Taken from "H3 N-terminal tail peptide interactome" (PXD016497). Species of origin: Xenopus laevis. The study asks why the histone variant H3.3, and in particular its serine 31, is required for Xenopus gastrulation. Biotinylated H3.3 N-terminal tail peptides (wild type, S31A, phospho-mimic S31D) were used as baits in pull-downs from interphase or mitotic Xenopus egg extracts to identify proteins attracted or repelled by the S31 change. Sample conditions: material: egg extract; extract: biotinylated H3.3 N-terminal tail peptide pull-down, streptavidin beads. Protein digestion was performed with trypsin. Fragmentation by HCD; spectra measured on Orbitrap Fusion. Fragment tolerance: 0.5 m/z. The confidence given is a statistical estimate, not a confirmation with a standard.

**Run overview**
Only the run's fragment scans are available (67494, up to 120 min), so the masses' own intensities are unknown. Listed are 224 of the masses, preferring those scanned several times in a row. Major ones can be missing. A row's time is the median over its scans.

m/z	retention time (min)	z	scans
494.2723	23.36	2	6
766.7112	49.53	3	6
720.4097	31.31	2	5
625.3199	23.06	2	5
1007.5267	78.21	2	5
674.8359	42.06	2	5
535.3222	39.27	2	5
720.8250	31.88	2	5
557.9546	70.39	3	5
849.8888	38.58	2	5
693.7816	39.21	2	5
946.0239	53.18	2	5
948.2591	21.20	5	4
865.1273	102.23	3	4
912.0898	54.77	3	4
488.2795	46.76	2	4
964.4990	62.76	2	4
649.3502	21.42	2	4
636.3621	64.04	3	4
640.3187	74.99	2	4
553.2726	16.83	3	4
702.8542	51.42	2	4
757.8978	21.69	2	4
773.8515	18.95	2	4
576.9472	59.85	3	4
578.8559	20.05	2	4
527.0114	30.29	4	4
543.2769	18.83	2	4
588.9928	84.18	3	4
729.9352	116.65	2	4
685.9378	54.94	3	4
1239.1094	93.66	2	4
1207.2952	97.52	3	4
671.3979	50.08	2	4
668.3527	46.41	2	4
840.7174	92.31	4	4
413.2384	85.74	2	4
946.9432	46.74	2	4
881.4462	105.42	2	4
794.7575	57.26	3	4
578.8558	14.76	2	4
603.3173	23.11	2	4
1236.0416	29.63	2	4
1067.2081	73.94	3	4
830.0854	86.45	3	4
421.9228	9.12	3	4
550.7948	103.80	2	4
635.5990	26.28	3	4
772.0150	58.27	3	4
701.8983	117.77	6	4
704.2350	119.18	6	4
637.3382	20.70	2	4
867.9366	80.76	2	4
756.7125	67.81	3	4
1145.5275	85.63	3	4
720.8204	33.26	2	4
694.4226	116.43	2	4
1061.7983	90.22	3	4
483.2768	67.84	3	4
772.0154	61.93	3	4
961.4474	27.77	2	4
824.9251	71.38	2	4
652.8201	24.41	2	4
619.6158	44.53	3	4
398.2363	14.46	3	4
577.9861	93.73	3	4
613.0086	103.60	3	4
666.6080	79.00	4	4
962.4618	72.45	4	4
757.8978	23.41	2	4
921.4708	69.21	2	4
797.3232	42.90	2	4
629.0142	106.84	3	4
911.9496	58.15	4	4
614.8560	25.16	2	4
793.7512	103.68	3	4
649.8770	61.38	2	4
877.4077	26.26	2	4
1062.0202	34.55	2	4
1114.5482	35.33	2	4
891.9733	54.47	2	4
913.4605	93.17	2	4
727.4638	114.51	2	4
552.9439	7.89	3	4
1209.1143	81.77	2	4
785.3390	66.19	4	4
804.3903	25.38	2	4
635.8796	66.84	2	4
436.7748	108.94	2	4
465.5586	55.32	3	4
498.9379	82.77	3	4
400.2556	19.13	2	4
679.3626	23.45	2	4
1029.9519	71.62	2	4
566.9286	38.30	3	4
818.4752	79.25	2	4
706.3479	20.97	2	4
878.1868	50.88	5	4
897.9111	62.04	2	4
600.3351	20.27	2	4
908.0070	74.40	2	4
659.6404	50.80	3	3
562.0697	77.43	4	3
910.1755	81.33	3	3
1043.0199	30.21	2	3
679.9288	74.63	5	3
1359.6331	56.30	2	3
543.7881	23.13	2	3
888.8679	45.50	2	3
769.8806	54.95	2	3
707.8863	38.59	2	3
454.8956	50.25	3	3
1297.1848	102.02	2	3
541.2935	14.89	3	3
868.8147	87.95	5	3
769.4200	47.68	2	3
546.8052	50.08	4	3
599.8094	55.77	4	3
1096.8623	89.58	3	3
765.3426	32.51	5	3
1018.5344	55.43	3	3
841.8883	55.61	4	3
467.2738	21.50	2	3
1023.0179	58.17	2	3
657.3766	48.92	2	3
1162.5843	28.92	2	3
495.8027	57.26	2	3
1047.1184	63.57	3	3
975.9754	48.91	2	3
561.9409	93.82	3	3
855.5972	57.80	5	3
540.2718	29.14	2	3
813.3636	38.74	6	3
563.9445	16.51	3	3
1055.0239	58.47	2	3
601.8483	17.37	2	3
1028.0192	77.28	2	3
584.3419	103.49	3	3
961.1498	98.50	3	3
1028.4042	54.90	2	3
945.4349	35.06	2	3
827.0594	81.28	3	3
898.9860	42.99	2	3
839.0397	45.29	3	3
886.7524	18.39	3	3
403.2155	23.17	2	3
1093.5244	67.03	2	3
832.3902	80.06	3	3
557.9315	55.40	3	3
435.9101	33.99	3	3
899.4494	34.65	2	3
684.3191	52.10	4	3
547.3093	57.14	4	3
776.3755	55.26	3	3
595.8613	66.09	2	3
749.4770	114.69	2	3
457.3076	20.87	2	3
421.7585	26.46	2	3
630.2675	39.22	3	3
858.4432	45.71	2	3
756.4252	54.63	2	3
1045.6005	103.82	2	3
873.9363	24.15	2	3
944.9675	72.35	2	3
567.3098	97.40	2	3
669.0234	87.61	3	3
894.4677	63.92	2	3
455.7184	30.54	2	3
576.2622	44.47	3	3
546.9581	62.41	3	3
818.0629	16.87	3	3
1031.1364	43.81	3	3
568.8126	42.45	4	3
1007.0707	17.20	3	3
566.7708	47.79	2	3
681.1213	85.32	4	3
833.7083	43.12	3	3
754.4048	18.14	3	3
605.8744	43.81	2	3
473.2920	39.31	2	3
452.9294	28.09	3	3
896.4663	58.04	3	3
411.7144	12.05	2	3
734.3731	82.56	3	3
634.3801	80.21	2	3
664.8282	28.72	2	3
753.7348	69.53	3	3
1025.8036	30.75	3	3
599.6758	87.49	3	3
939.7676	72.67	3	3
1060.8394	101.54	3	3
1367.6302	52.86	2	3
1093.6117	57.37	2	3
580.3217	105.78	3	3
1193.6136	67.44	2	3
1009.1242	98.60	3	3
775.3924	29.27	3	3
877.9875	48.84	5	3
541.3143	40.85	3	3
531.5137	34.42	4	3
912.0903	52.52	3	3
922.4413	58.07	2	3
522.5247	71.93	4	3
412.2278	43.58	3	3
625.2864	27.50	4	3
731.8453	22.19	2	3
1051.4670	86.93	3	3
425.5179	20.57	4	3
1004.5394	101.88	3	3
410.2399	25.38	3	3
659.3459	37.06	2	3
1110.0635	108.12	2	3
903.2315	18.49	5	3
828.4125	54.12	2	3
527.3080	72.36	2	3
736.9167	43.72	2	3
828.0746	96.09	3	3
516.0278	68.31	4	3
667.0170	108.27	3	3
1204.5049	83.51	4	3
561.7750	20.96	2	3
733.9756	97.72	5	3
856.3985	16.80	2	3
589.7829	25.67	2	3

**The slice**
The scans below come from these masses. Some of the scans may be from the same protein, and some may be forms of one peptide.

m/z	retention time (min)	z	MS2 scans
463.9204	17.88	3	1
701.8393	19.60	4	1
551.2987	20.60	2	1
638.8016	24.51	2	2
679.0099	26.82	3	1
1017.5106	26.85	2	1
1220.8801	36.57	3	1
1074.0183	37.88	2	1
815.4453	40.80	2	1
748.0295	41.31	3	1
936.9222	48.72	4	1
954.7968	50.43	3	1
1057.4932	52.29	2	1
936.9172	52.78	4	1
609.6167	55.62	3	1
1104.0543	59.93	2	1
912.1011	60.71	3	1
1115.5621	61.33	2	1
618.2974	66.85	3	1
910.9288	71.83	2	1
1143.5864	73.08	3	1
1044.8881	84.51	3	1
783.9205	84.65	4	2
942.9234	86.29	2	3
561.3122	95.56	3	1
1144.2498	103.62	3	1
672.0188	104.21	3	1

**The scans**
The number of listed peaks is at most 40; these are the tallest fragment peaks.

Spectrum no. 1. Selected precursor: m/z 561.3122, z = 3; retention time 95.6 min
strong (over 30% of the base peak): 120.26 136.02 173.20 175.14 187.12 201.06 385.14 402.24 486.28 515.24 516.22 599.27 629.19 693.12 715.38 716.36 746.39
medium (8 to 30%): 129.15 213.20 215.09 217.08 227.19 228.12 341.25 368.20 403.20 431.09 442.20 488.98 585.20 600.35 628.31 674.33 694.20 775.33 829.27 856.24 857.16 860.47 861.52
Sequence: no peptide assigned

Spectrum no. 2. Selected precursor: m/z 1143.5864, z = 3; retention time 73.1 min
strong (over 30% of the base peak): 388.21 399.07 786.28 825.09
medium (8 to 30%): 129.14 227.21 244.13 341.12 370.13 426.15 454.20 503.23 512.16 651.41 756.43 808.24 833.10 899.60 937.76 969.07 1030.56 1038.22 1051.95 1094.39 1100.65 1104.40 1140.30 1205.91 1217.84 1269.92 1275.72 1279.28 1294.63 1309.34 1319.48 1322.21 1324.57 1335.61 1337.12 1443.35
Sequence: unknown

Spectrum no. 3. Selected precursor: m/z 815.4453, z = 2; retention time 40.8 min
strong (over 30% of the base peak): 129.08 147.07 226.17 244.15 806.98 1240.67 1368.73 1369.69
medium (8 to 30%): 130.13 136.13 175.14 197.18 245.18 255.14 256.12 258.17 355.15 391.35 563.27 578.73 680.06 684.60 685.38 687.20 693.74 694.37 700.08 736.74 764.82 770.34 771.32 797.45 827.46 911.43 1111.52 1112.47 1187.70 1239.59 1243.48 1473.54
Sequence: none found

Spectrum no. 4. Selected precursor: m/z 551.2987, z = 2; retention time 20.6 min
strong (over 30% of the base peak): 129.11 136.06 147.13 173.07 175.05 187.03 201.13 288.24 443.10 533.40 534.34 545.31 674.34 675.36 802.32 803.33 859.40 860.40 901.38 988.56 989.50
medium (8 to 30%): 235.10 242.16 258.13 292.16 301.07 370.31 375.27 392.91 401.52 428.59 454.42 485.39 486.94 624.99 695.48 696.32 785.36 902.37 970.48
Sequence: LSVQEQEIR 99%
Source protein: threonine--tRNA ligase (XELAEV_18020690mg, A0A974DA42)
Assigned peaks:
* 802.32 = y6
* 175.05 = y1
* 803.33 = y6 isotope
* 674.34 = y5
* 173.07 = a2
* 988.56 = y8
* 901.38 = y7
* 545.31 = y4
* 288.24 = y2
* 201.13 = b2
* 785.36 = y6-NH3
* 902.37 = y7 isotope
* 392.91 = y6-H2O(2+)
* 970.48 = y8-H2O

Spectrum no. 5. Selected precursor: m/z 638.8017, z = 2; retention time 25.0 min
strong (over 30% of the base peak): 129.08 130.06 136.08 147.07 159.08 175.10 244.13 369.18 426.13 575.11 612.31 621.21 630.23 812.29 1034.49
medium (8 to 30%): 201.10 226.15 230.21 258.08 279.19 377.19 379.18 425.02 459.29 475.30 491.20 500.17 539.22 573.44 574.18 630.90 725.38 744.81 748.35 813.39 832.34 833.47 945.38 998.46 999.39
Sequence: YDWSIHEAQK 99%
Source protein: Phenylalanine--tRNA ligase alpha subunit B (farsa-b, Q7SYV0) (or a close relative)
Assigned peaks:
* 159.08 = immonium W
* 129.08 = y1-H2O
* 630.23 = precursor-H2O(2+)
* 147.07 = y1
* 612.31 = y5
* 812.29 = y7
* 998.46 = y8
* 258.08 = y2-NH3
* 279.19 = b2
* 999.39 = y8 isotope
* 725.38 = y6
* 475.30 = y4

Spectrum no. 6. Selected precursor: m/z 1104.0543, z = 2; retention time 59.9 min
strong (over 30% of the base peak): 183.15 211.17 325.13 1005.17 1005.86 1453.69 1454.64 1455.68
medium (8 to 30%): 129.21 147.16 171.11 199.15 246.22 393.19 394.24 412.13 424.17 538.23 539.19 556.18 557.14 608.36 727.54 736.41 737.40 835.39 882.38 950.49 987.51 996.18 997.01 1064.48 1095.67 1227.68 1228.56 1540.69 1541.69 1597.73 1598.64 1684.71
Sequence: VVPLNSGSPEYNDVQSQFVK 99%
Source protein: Protein mono-ADP-ribosyltransferase PARP14 (LOC108702883, A0A1L8ENP2)
Assigned peaks:
* 1005.17 = y18(2+)
* 1453.69 = y12
* 1454.64 = y12 isotope
* 736.41 = y6 or b8-H2O
* 996.18 = y18-H2O(2+)
* 1227.68 = y10
* 727.54 = y12(2+)
* 1064.48 = y9
* 835.39 = y7
* 1540.69 = y13
* 393.19 = y3
* 608.36 = y5
* 147.16 = y1
* 171.11 = a2
* 1541.69 = y13 isotope
* 950.49 = y8
* 1228.56 = y10 isotope
* 1684.71 = y15
* 199.15 = b2
* 1598.64 = y14 isotope
* 246.22 = y2
* 1597.73 = y14

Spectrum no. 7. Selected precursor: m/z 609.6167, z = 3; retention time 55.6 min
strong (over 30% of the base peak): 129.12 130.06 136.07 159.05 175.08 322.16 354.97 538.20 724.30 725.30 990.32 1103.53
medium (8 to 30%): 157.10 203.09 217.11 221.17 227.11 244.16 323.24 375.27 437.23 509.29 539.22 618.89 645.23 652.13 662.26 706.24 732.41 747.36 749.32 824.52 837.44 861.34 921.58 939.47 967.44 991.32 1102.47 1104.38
Sequence: KAMDQASEEIWTDFR 99%
Source protein: Methionine aminopeptidase (LOC443662, Q6GNF9)
Assigned peaks:
* 724.30 = y5
* 322.16 = y2
* 990.32 = b9
* 159.05 = immonium W
* 175.08 = y1
* 725.30 = y5 isotope
* 538.20 = y4
* 1103.53 = b10
* 991.32 = b9 isotope
* 861.34 = b8
* 157.10 = y1-H2O
* 1104.38 = b10 isotope
* 837.44 = y6
* 539.22 = y4 isotope
* 645.23 = b6 or b11(2+)
* 437.23 = y3
* 706.24 = y5-H2O
* 749.32 = y12(2+)
* 732.41 = b7

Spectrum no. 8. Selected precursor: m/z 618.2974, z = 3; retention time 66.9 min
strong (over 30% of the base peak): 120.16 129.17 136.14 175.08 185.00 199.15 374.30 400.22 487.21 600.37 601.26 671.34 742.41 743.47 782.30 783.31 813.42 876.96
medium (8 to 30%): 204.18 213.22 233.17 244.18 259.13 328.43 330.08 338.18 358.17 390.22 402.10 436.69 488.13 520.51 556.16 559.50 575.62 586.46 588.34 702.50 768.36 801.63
Sequence: RT(+79.97)ESEVEEAAAIIAQR 45%; or RTES(+79.97)EVEEAAAIIAQR 45%
Source protein: Drebrin (dbn1.L, A0A974DAZ4)
Assigned peaks, assuming the first:
* 129.17 = a1
* 487.21 = y4
* 671.34 = y6
* 175.08 = y1
* 742.41 = y7
* 600.37 = y5
* 185.00 = b3-H3PO4(2+)
* 374.30 = y3
* 782.30 = b6
* 813.42 = y8
* 338.18 = b2
* 520.51 = b8(2+)
* 244.18 = y4(2+)
* 556.16 = b9(2+)
* 488.13 = y4 isotope

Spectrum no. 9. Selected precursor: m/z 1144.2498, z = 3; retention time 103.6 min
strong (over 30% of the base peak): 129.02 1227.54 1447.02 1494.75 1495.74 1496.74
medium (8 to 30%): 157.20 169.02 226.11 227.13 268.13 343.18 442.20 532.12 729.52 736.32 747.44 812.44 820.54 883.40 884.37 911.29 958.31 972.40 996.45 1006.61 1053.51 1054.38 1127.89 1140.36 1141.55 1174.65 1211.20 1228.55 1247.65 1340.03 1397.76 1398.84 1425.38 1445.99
Sequence: AITNSLELATENGHTSIAIPAVSSGIFGFPMER 90%
Source protein: Protein mono-ADP-ribosyltransferase PARP14 (LOC108702883, A0A1L8ENP2)
Assigned peaks:
* 1494.75 = y14
* 1227.54 = y11
* 1228.55 = y11 isotope
* 820.54 = b16(2+)
* 883.40 = y7
* 532.12 = y4
* 996.45 = y8
* 736.32 = y6
* 442.20 = y7(2+)
* 1053.51 = y9
* 1397.76 = y13
* 268.13 = b3-H2O

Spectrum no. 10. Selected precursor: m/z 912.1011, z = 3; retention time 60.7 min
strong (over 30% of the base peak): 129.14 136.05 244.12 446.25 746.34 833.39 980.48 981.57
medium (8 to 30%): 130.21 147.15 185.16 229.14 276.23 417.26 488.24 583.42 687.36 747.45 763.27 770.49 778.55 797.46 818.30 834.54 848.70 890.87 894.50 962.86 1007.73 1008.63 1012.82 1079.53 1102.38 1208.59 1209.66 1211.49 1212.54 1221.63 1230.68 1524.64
Sequence: FKPAYNPYTEPSMEVFSYHEGLK 99%
Source protein: Phenylalanine--tRNA ligase alpha subunit B (farsa-b, Q7SYV0) (or a close relative)
Assigned peaks:
* 129.14 = y1-H2O
* 980.48 = y8
* 136.05 = immonium Y
* 446.25 = y4
* 833.39 = y7
* 746.34 = y6
* 1209.66 = b20(2+)
* 583.42 = y5
* 1007.73 = y17(2+)
* 1079.53 = y9
* 1208.59 = y10
* 834.54 = y7 isotope
* 747.45 = y6 isotope
* 417.26 = y7(2+)
* 276.23 = b2
* 147.15 = y1
* 1211.49 = b10

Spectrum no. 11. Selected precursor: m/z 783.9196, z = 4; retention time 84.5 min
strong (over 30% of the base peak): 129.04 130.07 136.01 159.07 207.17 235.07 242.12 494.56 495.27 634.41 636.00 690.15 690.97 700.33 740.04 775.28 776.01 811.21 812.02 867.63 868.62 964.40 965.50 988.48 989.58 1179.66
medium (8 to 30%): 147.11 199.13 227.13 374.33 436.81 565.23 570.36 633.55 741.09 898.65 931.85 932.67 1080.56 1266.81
Sequence: LQDGDNKAVDTLELAAVLSVDHQQVVGAVK 99%
Source protein: a variant or close relative of Phenylalanine--tRNA ligase alpha subunit B (farsa-b, Q7SYV0)
Assigned peaks:
* 811.21 = y16(2+)
* 129.04 = y1-H2O
* 988.48 = y19(2+)
* 965.50 = y9
* 242.12 = b2
* 159.07 = y3(2+)
* 867.63 = y17(2+)
* 775.28 = y15(2+)
* 636.00 = b12(2+)
* 740.04 = y14(2+)
* 700.33 = y7
* 1179.66 = y11
* 147.11 = y1
* 570.36 = b11-H2O(2+)
* 1266.81 = y12
* 374.33 = y4
* 931.85 = y18(2+)
* 1080.56 = y10

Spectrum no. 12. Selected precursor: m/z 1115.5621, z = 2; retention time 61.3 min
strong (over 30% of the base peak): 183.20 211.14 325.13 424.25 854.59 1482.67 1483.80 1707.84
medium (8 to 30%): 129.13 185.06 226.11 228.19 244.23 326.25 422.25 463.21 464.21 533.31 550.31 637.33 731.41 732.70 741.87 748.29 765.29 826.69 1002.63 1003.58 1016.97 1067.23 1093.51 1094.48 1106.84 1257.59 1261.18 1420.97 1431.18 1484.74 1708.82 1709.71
Sequence: VVPLNPGAPEYNDVQSQFQK 90%
Source protein: a variant or close relative of Protein mono-ADP-ribosyltransferase PARP14 (LOC108702883, A0A1L8ENP2)
Assigned peaks:
* 854.59 = y15(2+)
* 1483.80 = y12 isotope
* 1482.67 = y12
* 1707.84 = y15
* 1708.82 = y15 isotope
* 550.31 = y4
* 741.87 = y12(2+)
* 1016.97 = y18(2+)
* 637.33 = y5
* 533.31 = y4-NH3
* 422.25 = y3
* 1093.51 = y9
* 765.29 = y6
* 129.13 = y1-H2O
* 748.29 = b8 or y6-NH3
* 1106.84 = precursor-H2O(2+)
* 731.41 = b8-NH3

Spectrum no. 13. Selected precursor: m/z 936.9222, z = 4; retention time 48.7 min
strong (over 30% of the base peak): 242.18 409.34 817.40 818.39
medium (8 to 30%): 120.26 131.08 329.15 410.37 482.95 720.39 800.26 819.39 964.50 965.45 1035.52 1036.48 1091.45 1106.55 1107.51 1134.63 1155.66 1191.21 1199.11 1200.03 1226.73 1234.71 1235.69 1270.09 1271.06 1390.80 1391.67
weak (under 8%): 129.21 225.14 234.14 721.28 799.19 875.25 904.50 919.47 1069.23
Sequence: LQSPEQEEEDGEKHMNGVVEENEAAFPGENSVSK with an M+1 precursor 85%; or anything else 15%
Source protein: Methionine aminopeptidase (LOC443662, Q6GNF9)
Assigned peaks:
* 817.40 = y8
* 409.34 = y8(2+)
* 818.39 = y8 isotope
* 242.18 = b2
* 964.50 = y9
* 482.95 = y9(2+)
* 1035.52 = y10
* 329.15 = b3
* 1036.48 = y10 isotope
* 1390.80 = b25(2+)
* 720.39 = y7
* 1106.55 = y11
* 120.26 = immonium F
* 1271.06 = y24-H2O(2+)
* 225.14 = b2-NH3
* 1069.23 = b19(2+)
* 799.19 = b21(3+)
* 129.21 = y1-H2O
* 234.14 = y2

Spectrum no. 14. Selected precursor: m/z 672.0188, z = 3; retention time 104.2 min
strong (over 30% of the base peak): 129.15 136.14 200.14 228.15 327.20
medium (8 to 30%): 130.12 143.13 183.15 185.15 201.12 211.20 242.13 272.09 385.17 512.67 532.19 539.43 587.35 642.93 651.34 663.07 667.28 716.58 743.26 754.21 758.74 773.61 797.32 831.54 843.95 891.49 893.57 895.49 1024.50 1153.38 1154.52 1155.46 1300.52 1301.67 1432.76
Sequence: NLVAAIMFEEVEKFTGSK with an M+1 precursor 50%; or NLVAALMFEEVEKFTGSK with an M+1 precursor 50%
Source protein: Protein mono-ADP-ribosyltransferase PARP14 (LOC108702883, A0A1L8ENP2)
Assigned peaks, assuming the first:
* 200.14 = a2
* 228.15 = b2
* 327.20 = b3
* 129.15 = y1-H2O
* 843.95 = y15(2+)
* 893.57 = y16(2+)
* 716.58 = y12(2+)
* 1153.38 = y10
* 1300.52 = y11
* 667.28 = y6
* 539.43 = y5 or y14(3+)
* 211.20 = b2-NH3
* 385.17 = y10(3+)
* 1154.52 = y10 isotope
* 895.49 = y8
* 512.67 = y9(2+)
* 1024.50 = y9

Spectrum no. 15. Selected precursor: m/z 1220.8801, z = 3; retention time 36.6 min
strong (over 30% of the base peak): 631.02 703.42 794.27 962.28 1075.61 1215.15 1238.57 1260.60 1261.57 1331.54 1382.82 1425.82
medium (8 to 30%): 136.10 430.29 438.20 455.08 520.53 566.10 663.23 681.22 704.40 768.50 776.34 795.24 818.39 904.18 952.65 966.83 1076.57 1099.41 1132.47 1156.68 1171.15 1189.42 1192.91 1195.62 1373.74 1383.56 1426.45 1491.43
Sequence: QYYENLSGGSSPNNPHNSPQSAAPSNSGDGSELAAR 90%
Source protein: Elongation factor 1-delta (eef1d.L, A0A8J1KVI4)
Assigned peaks:
* 1260.60 = y13
* 631.02 = y13(2+)
* 703.42 = y7
* 1215.15 = precursor-H2O(3+)
* 962.28 = y10
* 1261.57 = y13 isotope
* 794.27 = b6-NH3
* 1331.54 = y14
* 1075.61 = y22(2+)
* 1425.82 = y30(2+)
* 455.08 = b3
* 1156.68 = b22-H2O(2+)
* 1189.42 = y24(2+)
* 430.29 = y4
* 704.40 = y7 isotope
* 136.10 = immonium Y
* 566.10 = b4-H2O
* 818.39 = y8
* 1099.41 = b10
* 681.22 = b5-NH3
* 438.20 = b3-NH3 or y9(2+)
* 795.24 = b6-NH3 isotope
* 1132.47 = y23(2+)

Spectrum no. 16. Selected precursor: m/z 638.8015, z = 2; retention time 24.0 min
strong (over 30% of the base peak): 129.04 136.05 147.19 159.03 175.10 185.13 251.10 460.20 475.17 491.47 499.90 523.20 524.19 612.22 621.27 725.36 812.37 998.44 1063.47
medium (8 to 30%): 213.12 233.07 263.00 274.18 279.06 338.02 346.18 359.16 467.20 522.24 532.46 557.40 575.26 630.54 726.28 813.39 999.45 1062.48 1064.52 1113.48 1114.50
Same precursor as scan 5. Recurring here: scan 5's b2, y1, y4, y5, y6, y7 and y8.
Sequence: YDWSIHEAQK 99%
Source protein: Phenylalanine--tRNA ligase alpha subunit B (farsa-b, Q7SYV0) (or a close relative)
Assigned peaks:
* 159.03 = immonium W
* 812.37 = y7
* 499.90 = y8(2+)
* 612.22 = y5
* 129.04 = y1-H2O
* 147.19 = y1
* 251.10 = a2
* 475.17 = y4
* 998.44 = y8
* 725.36 = y6
* 630.54 = precursor-NH3(2+)
* 813.39 = y7 isotope
* 279.06 = b2
* 999.45 = y8 isotope
* 557.40 = y9(2+)
* 1113.48 = y9
* 726.28 = y6 isotope
* 346.18 = y3

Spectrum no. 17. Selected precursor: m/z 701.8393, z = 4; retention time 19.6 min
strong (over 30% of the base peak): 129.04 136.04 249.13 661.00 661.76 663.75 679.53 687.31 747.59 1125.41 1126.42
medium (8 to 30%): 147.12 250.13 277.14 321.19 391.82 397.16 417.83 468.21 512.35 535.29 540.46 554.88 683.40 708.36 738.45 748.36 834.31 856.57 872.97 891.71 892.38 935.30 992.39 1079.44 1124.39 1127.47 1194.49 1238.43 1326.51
Sequence: no confident match

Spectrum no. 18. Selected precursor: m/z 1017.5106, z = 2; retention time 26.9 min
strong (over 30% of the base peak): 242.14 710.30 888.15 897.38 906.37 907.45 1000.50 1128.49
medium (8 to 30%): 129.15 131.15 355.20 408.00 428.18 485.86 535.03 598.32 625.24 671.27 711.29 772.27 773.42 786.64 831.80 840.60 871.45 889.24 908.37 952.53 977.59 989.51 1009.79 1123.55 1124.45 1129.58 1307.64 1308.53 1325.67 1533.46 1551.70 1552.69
Sequence: LQLKDEGQTDPVGTNYQK 90%
Source protein: Drebrin (dbn1.L, A0A974DAZ4)
Assigned peaks:
* 906.37 = y8
* 242.14 = b2
* 907.45 = y8 isotope
* 897.38 = y16(2+)
* 888.15 = y16-H2O(2+)
* 710.30 = y6
* 1128.49 = b10
* 129.15 = y1-H2O
* 1129.58 = b10 isotope
* 355.20 = b3
* 840.60 = y15(2+)
* 598.32 = b5
* 1552.69 = y14 isotope
* 1307.64 = y12 or b12-NH3
* 1551.70 = y14

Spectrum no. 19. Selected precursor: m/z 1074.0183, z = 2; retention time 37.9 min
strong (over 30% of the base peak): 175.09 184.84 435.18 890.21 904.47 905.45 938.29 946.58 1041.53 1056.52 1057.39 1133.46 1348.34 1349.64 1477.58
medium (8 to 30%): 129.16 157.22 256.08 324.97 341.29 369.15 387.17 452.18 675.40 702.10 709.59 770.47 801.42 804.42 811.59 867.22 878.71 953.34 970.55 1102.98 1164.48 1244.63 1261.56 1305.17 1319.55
Sequence: AIALSDVESKNDPENEPYR 99%
Source protein: KIF-binding protein (kifbp.S, A0A1L8FES6)
Assigned peaks:
* 904.47 = y7
* 890.21 = y15(2+)
* 435.18 = y3
* 1133.46 = y9
* 905.45 = y7 isotope
* 946.58 = y16(2+)
* 1477.58 = y12
* 175.09 = y1
* 341.29 = a4
* 1261.56 = y10
* 369.15 = b4
* 256.08 = b3
* 157.22 = a2

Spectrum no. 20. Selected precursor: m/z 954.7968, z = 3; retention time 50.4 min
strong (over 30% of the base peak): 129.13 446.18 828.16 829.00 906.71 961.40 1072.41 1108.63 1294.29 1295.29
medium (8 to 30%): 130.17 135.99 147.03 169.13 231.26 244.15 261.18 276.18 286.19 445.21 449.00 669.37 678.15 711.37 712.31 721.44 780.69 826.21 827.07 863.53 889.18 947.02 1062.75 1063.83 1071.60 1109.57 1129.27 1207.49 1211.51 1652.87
Against scan 10, the neutral mass is about 128.09 Da heavier. Recurring here: that scan's b2, b10 and y1. Shifted by that mass, divided by the ion's charge: scan 10's y5 to 711.37 (y6 here), y7 to 961.40 (y8 here), y8 to 1108.63 (y9 here), y9 to 1207.49 (y10 here), y17(2+) to 1071.60 (y18(2+) here).
Sequence: FKPAYNPYTEPSMEVFSYHEGLKK 90%
Source protein: Phenylalanine--tRNA ligase alpha subunit B (farsa-b, Q7SYV0) (or a close relative)
Assigned peaks:
* 129.13 = y1-H2O
* 1108.63 = y9
* 1294.29 = y22(2+)
* 828.16 = b14(2+)
* 961.40 = y8
* 1071.60 = y18(2+)
* 276.18 = b2
* 147.03 = y1
* 1109.57 = y9 isotope
* 445.21 = y4
* 1211.51 = b10
* 135.99 = immonium Y
* 711.37 = y6
* 1207.49 = y10
* 826.21 = y14(2+)
* 721.44 = b6

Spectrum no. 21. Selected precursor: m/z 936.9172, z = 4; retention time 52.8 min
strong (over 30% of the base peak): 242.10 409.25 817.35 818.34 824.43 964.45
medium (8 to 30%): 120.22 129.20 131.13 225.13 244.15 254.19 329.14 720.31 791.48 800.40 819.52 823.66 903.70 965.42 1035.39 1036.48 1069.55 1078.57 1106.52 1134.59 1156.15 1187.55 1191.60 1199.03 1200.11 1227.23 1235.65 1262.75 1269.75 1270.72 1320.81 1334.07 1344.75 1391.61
Sequence: LQSPEQEEEDGEKHMN(+0.98)GVVEENEAAFPGENSVSK 75%; or LQSPEQ(+0.98)EEEDGEKHMNGVVEENEAAFPGENSVSK 10%; or anything else 15%
Source protein: Methionine aminopeptidase (LOC443662, Q6GNF9), if the peptide is right
Assigned peaks, assuming the first:
* 817.35 = y8
* 818.34 = y8 isotope
* 409.25 = y8(2+) or b4-NH3
* 964.45 = y9
* 242.10 = b2
* 1035.39 = y10
* 1235.65 = y12
* 1200.11 = b33(3+)
* 329.14 = b3
* 965.42 = y9 isotope
* 1036.48 = y10 isotope
* 720.31 = y7
* 903.70 = y17(2+)
* 1106.52 = y11
* 225.13 = b2-NH3
* 800.40 = y8-NH3
* 120.22 = immonium F
* 1187.55 = y22(2+)
* 1069.55 = b19(2+)

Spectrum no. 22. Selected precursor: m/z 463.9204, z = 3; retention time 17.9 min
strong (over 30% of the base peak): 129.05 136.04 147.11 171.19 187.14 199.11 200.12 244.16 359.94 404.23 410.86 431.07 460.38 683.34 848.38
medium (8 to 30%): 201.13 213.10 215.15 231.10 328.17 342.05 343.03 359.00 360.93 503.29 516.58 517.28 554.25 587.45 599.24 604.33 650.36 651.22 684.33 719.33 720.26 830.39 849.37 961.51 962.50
Sequence: VVETIEDTVKEK 99%
Source protein: Phenylalanine--tRNA ligase alpha subunit B (farsa-b, Q7SYV0)
Assigned peaks:
* 171.19 = a2
* 129.05 = y1-H2O
* 848.38 = y7
* 359.94 = y6(2+)
* 147.11 = y1
* 431.07 = y11(3+)
* 404.23 = y3
* 199.11 = b2
* 849.37 = y7 isotope
* 719.33 = y6
* 215.15 = b4(2+)
* 503.29 = y4
* 604.33 = y5
* 328.17 = b3
* 830.39 = y7-H2O
* 961.51 = y8

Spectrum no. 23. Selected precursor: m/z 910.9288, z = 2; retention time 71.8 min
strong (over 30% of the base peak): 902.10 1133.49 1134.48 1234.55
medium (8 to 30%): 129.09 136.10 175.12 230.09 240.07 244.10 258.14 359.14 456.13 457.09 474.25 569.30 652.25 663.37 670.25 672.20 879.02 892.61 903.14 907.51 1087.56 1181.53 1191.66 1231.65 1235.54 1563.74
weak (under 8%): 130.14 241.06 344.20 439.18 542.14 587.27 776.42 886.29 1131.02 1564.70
Sequence: QETDLTPEMIASGSWR 99%
Source protein: Phenylalanine--tRNA ligase alpha subunit B (farsa-b, Q7SYV0) (or a close relative)
Assigned peaks:
* 1133.49 = y10
* 1134.48 = y10 isotope
* 1234.55 = y11
* 902.10 = precursor-H2O(2+)
* 663.37 = y6
* 457.09 = b4-NH3
* 456.13 = b4-H2O
* 1235.54 = y11 isotope
* 230.09 = a2
* 258.14 = b2
* 474.25 = b4
* 907.51 = y8
* 670.25 = b6-H2O
* 1563.74 = y14
* 359.14 = b3
* 175.12 = y1
* 240.07 = b2-H2O
* 569.30 = b5-H2O
* 1564.70 = y14 isotope
* 344.20 = y2-NH3
* 776.42 = y7
* 886.29 = a8
* 587.27 = b5

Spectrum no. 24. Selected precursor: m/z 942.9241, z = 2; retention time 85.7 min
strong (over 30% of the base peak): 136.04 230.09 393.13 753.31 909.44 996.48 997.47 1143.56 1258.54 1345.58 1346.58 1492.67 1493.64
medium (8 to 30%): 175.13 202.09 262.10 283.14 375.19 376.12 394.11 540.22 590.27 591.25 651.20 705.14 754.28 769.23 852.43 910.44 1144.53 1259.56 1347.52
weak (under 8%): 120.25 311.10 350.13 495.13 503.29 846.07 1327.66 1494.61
Sequence: no peptide assigned

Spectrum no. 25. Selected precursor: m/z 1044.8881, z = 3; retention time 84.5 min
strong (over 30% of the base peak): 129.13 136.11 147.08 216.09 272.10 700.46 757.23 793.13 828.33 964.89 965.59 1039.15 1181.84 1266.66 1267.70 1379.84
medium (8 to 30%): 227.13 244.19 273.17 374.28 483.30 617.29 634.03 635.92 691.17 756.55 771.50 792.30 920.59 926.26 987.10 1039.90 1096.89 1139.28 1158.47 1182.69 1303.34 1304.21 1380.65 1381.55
The same neutral mass as scan 11, in a different charge state and at about the same time. Shared peaks include scan 11's b12(2+), y1, y4, y7, y9 and y12.
Sequence: LQDGDNKAVDTLELAAVLSVDHQQVVGAVK 90%
Source protein: a variant or close relative of Phenylalanine--tRNA ligase alpha subunit B (farsa-b, Q7SYV0)
Assigned peaks:
* 700.46 = y7
* 129.13 = y1-H2O
* 828.33 = b16(2+) or y8
* 1266.66 = y12
* 1379.84 = y13
* 965.59 = y9
* 964.89 = y28(3+)
* 1181.84 = y23(2+)
* 147.08 = y1
* 757.23 = b14(2+)
* 1096.89 = y21(2+)
* 926.26 = y27(3+)
* 374.28 = y4
* 1380.65 = y13 isotope
* 792.30 = b15(2+)
* 635.92 = b12(2+)
* 483.30 = y9(2+)
* 634.03 = y12(2+)
* 771.50 = b7

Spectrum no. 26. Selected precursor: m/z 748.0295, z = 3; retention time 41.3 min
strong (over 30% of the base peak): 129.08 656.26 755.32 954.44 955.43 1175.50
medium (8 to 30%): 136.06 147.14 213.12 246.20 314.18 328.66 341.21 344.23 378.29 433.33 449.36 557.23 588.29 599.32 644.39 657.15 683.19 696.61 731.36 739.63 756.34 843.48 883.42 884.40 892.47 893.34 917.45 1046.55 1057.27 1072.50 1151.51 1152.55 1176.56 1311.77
Sequence: KWELSSEGEEIAQVGSHEAR 99%
Source protein: Phenylalanine--tRNA ligase alpha subunit B (farsa-b, Q7SYV0)
Assigned peaks:
* 656.26 = y6
* 954.44 = y9
* 1175.50 = b10
* 755.32 = y7
* 955.43 = y9 isotope
* 883.42 = y8
* 657.15 = y6 isotope
* 731.36 = b6
* 884.40 = y8 isotope
* 588.29 = b10(2+)
* 328.66 = y6(2+)
* 843.48 = y16(2+)
* 1176.56 = b10 isotope
* 644.39 = b5
* 557.23 = b4
* 246.20 = y2
* 917.45 = b8
* 1046.55 = b9
* 378.29 = y7(2+)

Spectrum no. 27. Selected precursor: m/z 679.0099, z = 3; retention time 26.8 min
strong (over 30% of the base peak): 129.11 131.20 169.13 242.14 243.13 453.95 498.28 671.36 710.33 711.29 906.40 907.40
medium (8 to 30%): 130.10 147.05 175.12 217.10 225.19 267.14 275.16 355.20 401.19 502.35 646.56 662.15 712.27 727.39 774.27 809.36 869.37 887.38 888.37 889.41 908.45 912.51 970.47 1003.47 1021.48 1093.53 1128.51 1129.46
Sequence: LQLKDEGQTDPVGTNYQK with an M+1 precursor 99%
Source protein: Drebrin (dbn1.L, A0A974DAZ4)
Assigned peaks:
* 906.40 = y8
* 710.33 = y6
* 453.95 = y8(2+)
* 242.14 = b2
* 498.28 = b9-H2O(2+)
* 907.40 = y8 isotope
* 129.11 = y1-H2O
* 711.29 = y6 isotope
* 1128.51 = b10
* 809.36 = y7
* 1003.47 = y9-H2O
* 355.20 = b3
* 147.05 = y1
* 275.16 = y2
* 1021.48 = y9
* 502.35 = y9-H2O(2+)
* 1129.46 = b10 isotope
* 912.51 = b8
* 727.39 = b6

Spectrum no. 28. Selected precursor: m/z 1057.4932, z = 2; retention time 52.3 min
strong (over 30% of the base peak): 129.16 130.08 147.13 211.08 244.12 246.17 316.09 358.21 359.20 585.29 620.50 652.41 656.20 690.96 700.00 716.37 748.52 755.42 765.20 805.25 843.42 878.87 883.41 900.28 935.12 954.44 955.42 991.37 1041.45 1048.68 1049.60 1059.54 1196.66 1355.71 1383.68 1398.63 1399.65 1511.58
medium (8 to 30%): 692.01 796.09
Compared with scan 26, the neutral mass is about 128.09 Da lighter. Recurring here: scan 26's y2, y6, y7, y8, y9 and y16(2+).
Sequence: WELSSEGEEIAQVGSHEAR 99%
Source protein: Phenylalanine--tRNA ligase alpha subunit B (farsa-b, Q7SYV0)
Assigned peaks:
* 1048.68 = precursor-H2O(2+)
* 954.44 = y9
* 316.09 = b2
* 656.20 = y6
* 246.17 = y2
* 585.29 = b5-H2O
* 900.28 = b8-H2O or y17(2+)
* 955.42 = y9 isotope
* 1511.58 = y14
* 1196.66 = y11
* 935.12 = b17(2+)
* 843.42 = y16(2+)
* 755.42 = y7
* 883.41 = y8

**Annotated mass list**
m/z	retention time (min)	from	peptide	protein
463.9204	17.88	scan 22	VVETIEDTVKEK	farsa-b
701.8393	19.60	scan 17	unknown	-
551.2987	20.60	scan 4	LSVQEQEIR	threonine--tRNA ligase (A0A974DA42)
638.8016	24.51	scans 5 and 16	YDWSIHEAQK	farsa-b (or a close relative)
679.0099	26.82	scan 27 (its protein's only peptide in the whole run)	LQLKDEGQTDPVGTNYQK with an M+1 precursor	dbn1.L (rests on one peptide)
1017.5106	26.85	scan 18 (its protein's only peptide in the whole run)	LQLKDEGQTDPVGTNYQK	dbn1.L (rests on one peptide)
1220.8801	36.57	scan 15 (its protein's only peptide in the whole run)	QYYENLSGGSSPNNPHNSPQSAAPSNSGDGSELAAR	eef1d.L (rests on one peptide)
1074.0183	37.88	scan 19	AIALSDVESKNDPENEPYR	kifbp.S
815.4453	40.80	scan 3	unknown	-
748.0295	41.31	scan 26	KWELSSEGEEIAQVGSHEAR	farsa-b
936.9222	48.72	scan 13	LQSPEQEEEDGEKHMNGVVEENEAAFPGENSVSK with an M+1 precursor	Methionine aminopeptidase (Q6GNF9)
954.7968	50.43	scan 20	FKPAYNPYTEPSMEVFSYHEGLKK	farsa-b (or a close relative)
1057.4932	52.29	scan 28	WELSSEGEEIAQVGSHEAR	farsa-b
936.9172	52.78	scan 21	LQSPEQEEEDGEKHMN(+0.98)GVVEENEAAFPGENSVSK (uncertain)	Methionine aminopeptidase (Q6GNF9), if the peptide is right
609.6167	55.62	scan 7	KAMDQASEEIWTDFR	Methionine aminopeptidase (Q6GNF9)
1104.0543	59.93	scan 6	VVPLNSGSPEYNDVQSQFVK	Protein mono-ADP-ribosyltransferase PARP14 (A0A1L8ENP2)
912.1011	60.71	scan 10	FKPAYNPYTEPSMEVFSYHEGLK	farsa-b (or a close relative)
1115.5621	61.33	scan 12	VVPLNPGAPEYNDVQSQFQK	a variant or close relative of Protein mono-ADP-ribosyltransferase PARP14 (A0A1L8ENP2)
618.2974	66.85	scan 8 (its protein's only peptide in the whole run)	RT(+79.97)ESEVEEAAAIIAQR (site uncertain)	dbn1.L (rests on one peptide)
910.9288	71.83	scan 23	QETDLTPEMIASGSWR	farsa-b (or a close relative)
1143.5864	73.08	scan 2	unknown	-
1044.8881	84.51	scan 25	LQDGDNKAVDTLELAAVLSVDHQQVVGAVK	a variant or close relative of farsa-b
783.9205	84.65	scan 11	LQDGDNKAVDTLELAAVLSVDHQQVVGAVK	a variant or close relative of farsa-b
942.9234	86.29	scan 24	unknown	-
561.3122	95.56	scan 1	unknown	-
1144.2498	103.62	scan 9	AITNSLELATENGHTSIAIPAVSSGIFGFPMER	Protein mono-ADP-ribosyltransferase PARP14 (A0A1L8ENP2)
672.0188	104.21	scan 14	NLVAAIMFEEVEKFTGSK with an M+1 precursor (I or L uncertain)	Protein mono-ADP-ribosyltransferase PARP14 (A0A1L8ENP2)

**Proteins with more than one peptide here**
- Scans 5, 10, 11, 16, 20, 22, 23, 25, 26 and 28: 8 peptides of Phenylalanine--tRNA ligase alpha subunit B (farsa-b, Q7SYV0) or of its close relatives.
- Scans 6, 9, 12 and 14: 4 peptides of Protein mono-ADP-ribosyltransferase PARP14 (LOC108702883, A0A1L8ENP2) or of its close relatives.
- Scans 7 and 13: 2 peptides of Methionine aminopeptidase (LOC443662, Q6GNF9). These scans cover residues 7-40 and 158-172 of its 480 residues. Scan 21 may belong here too.
- Scans 8, 18 and 27: 2 peptides of Drebrin (dbn1.L, A0A974DAZ4). These scans cover residues 192-209 and 322-337 of its 665 residues.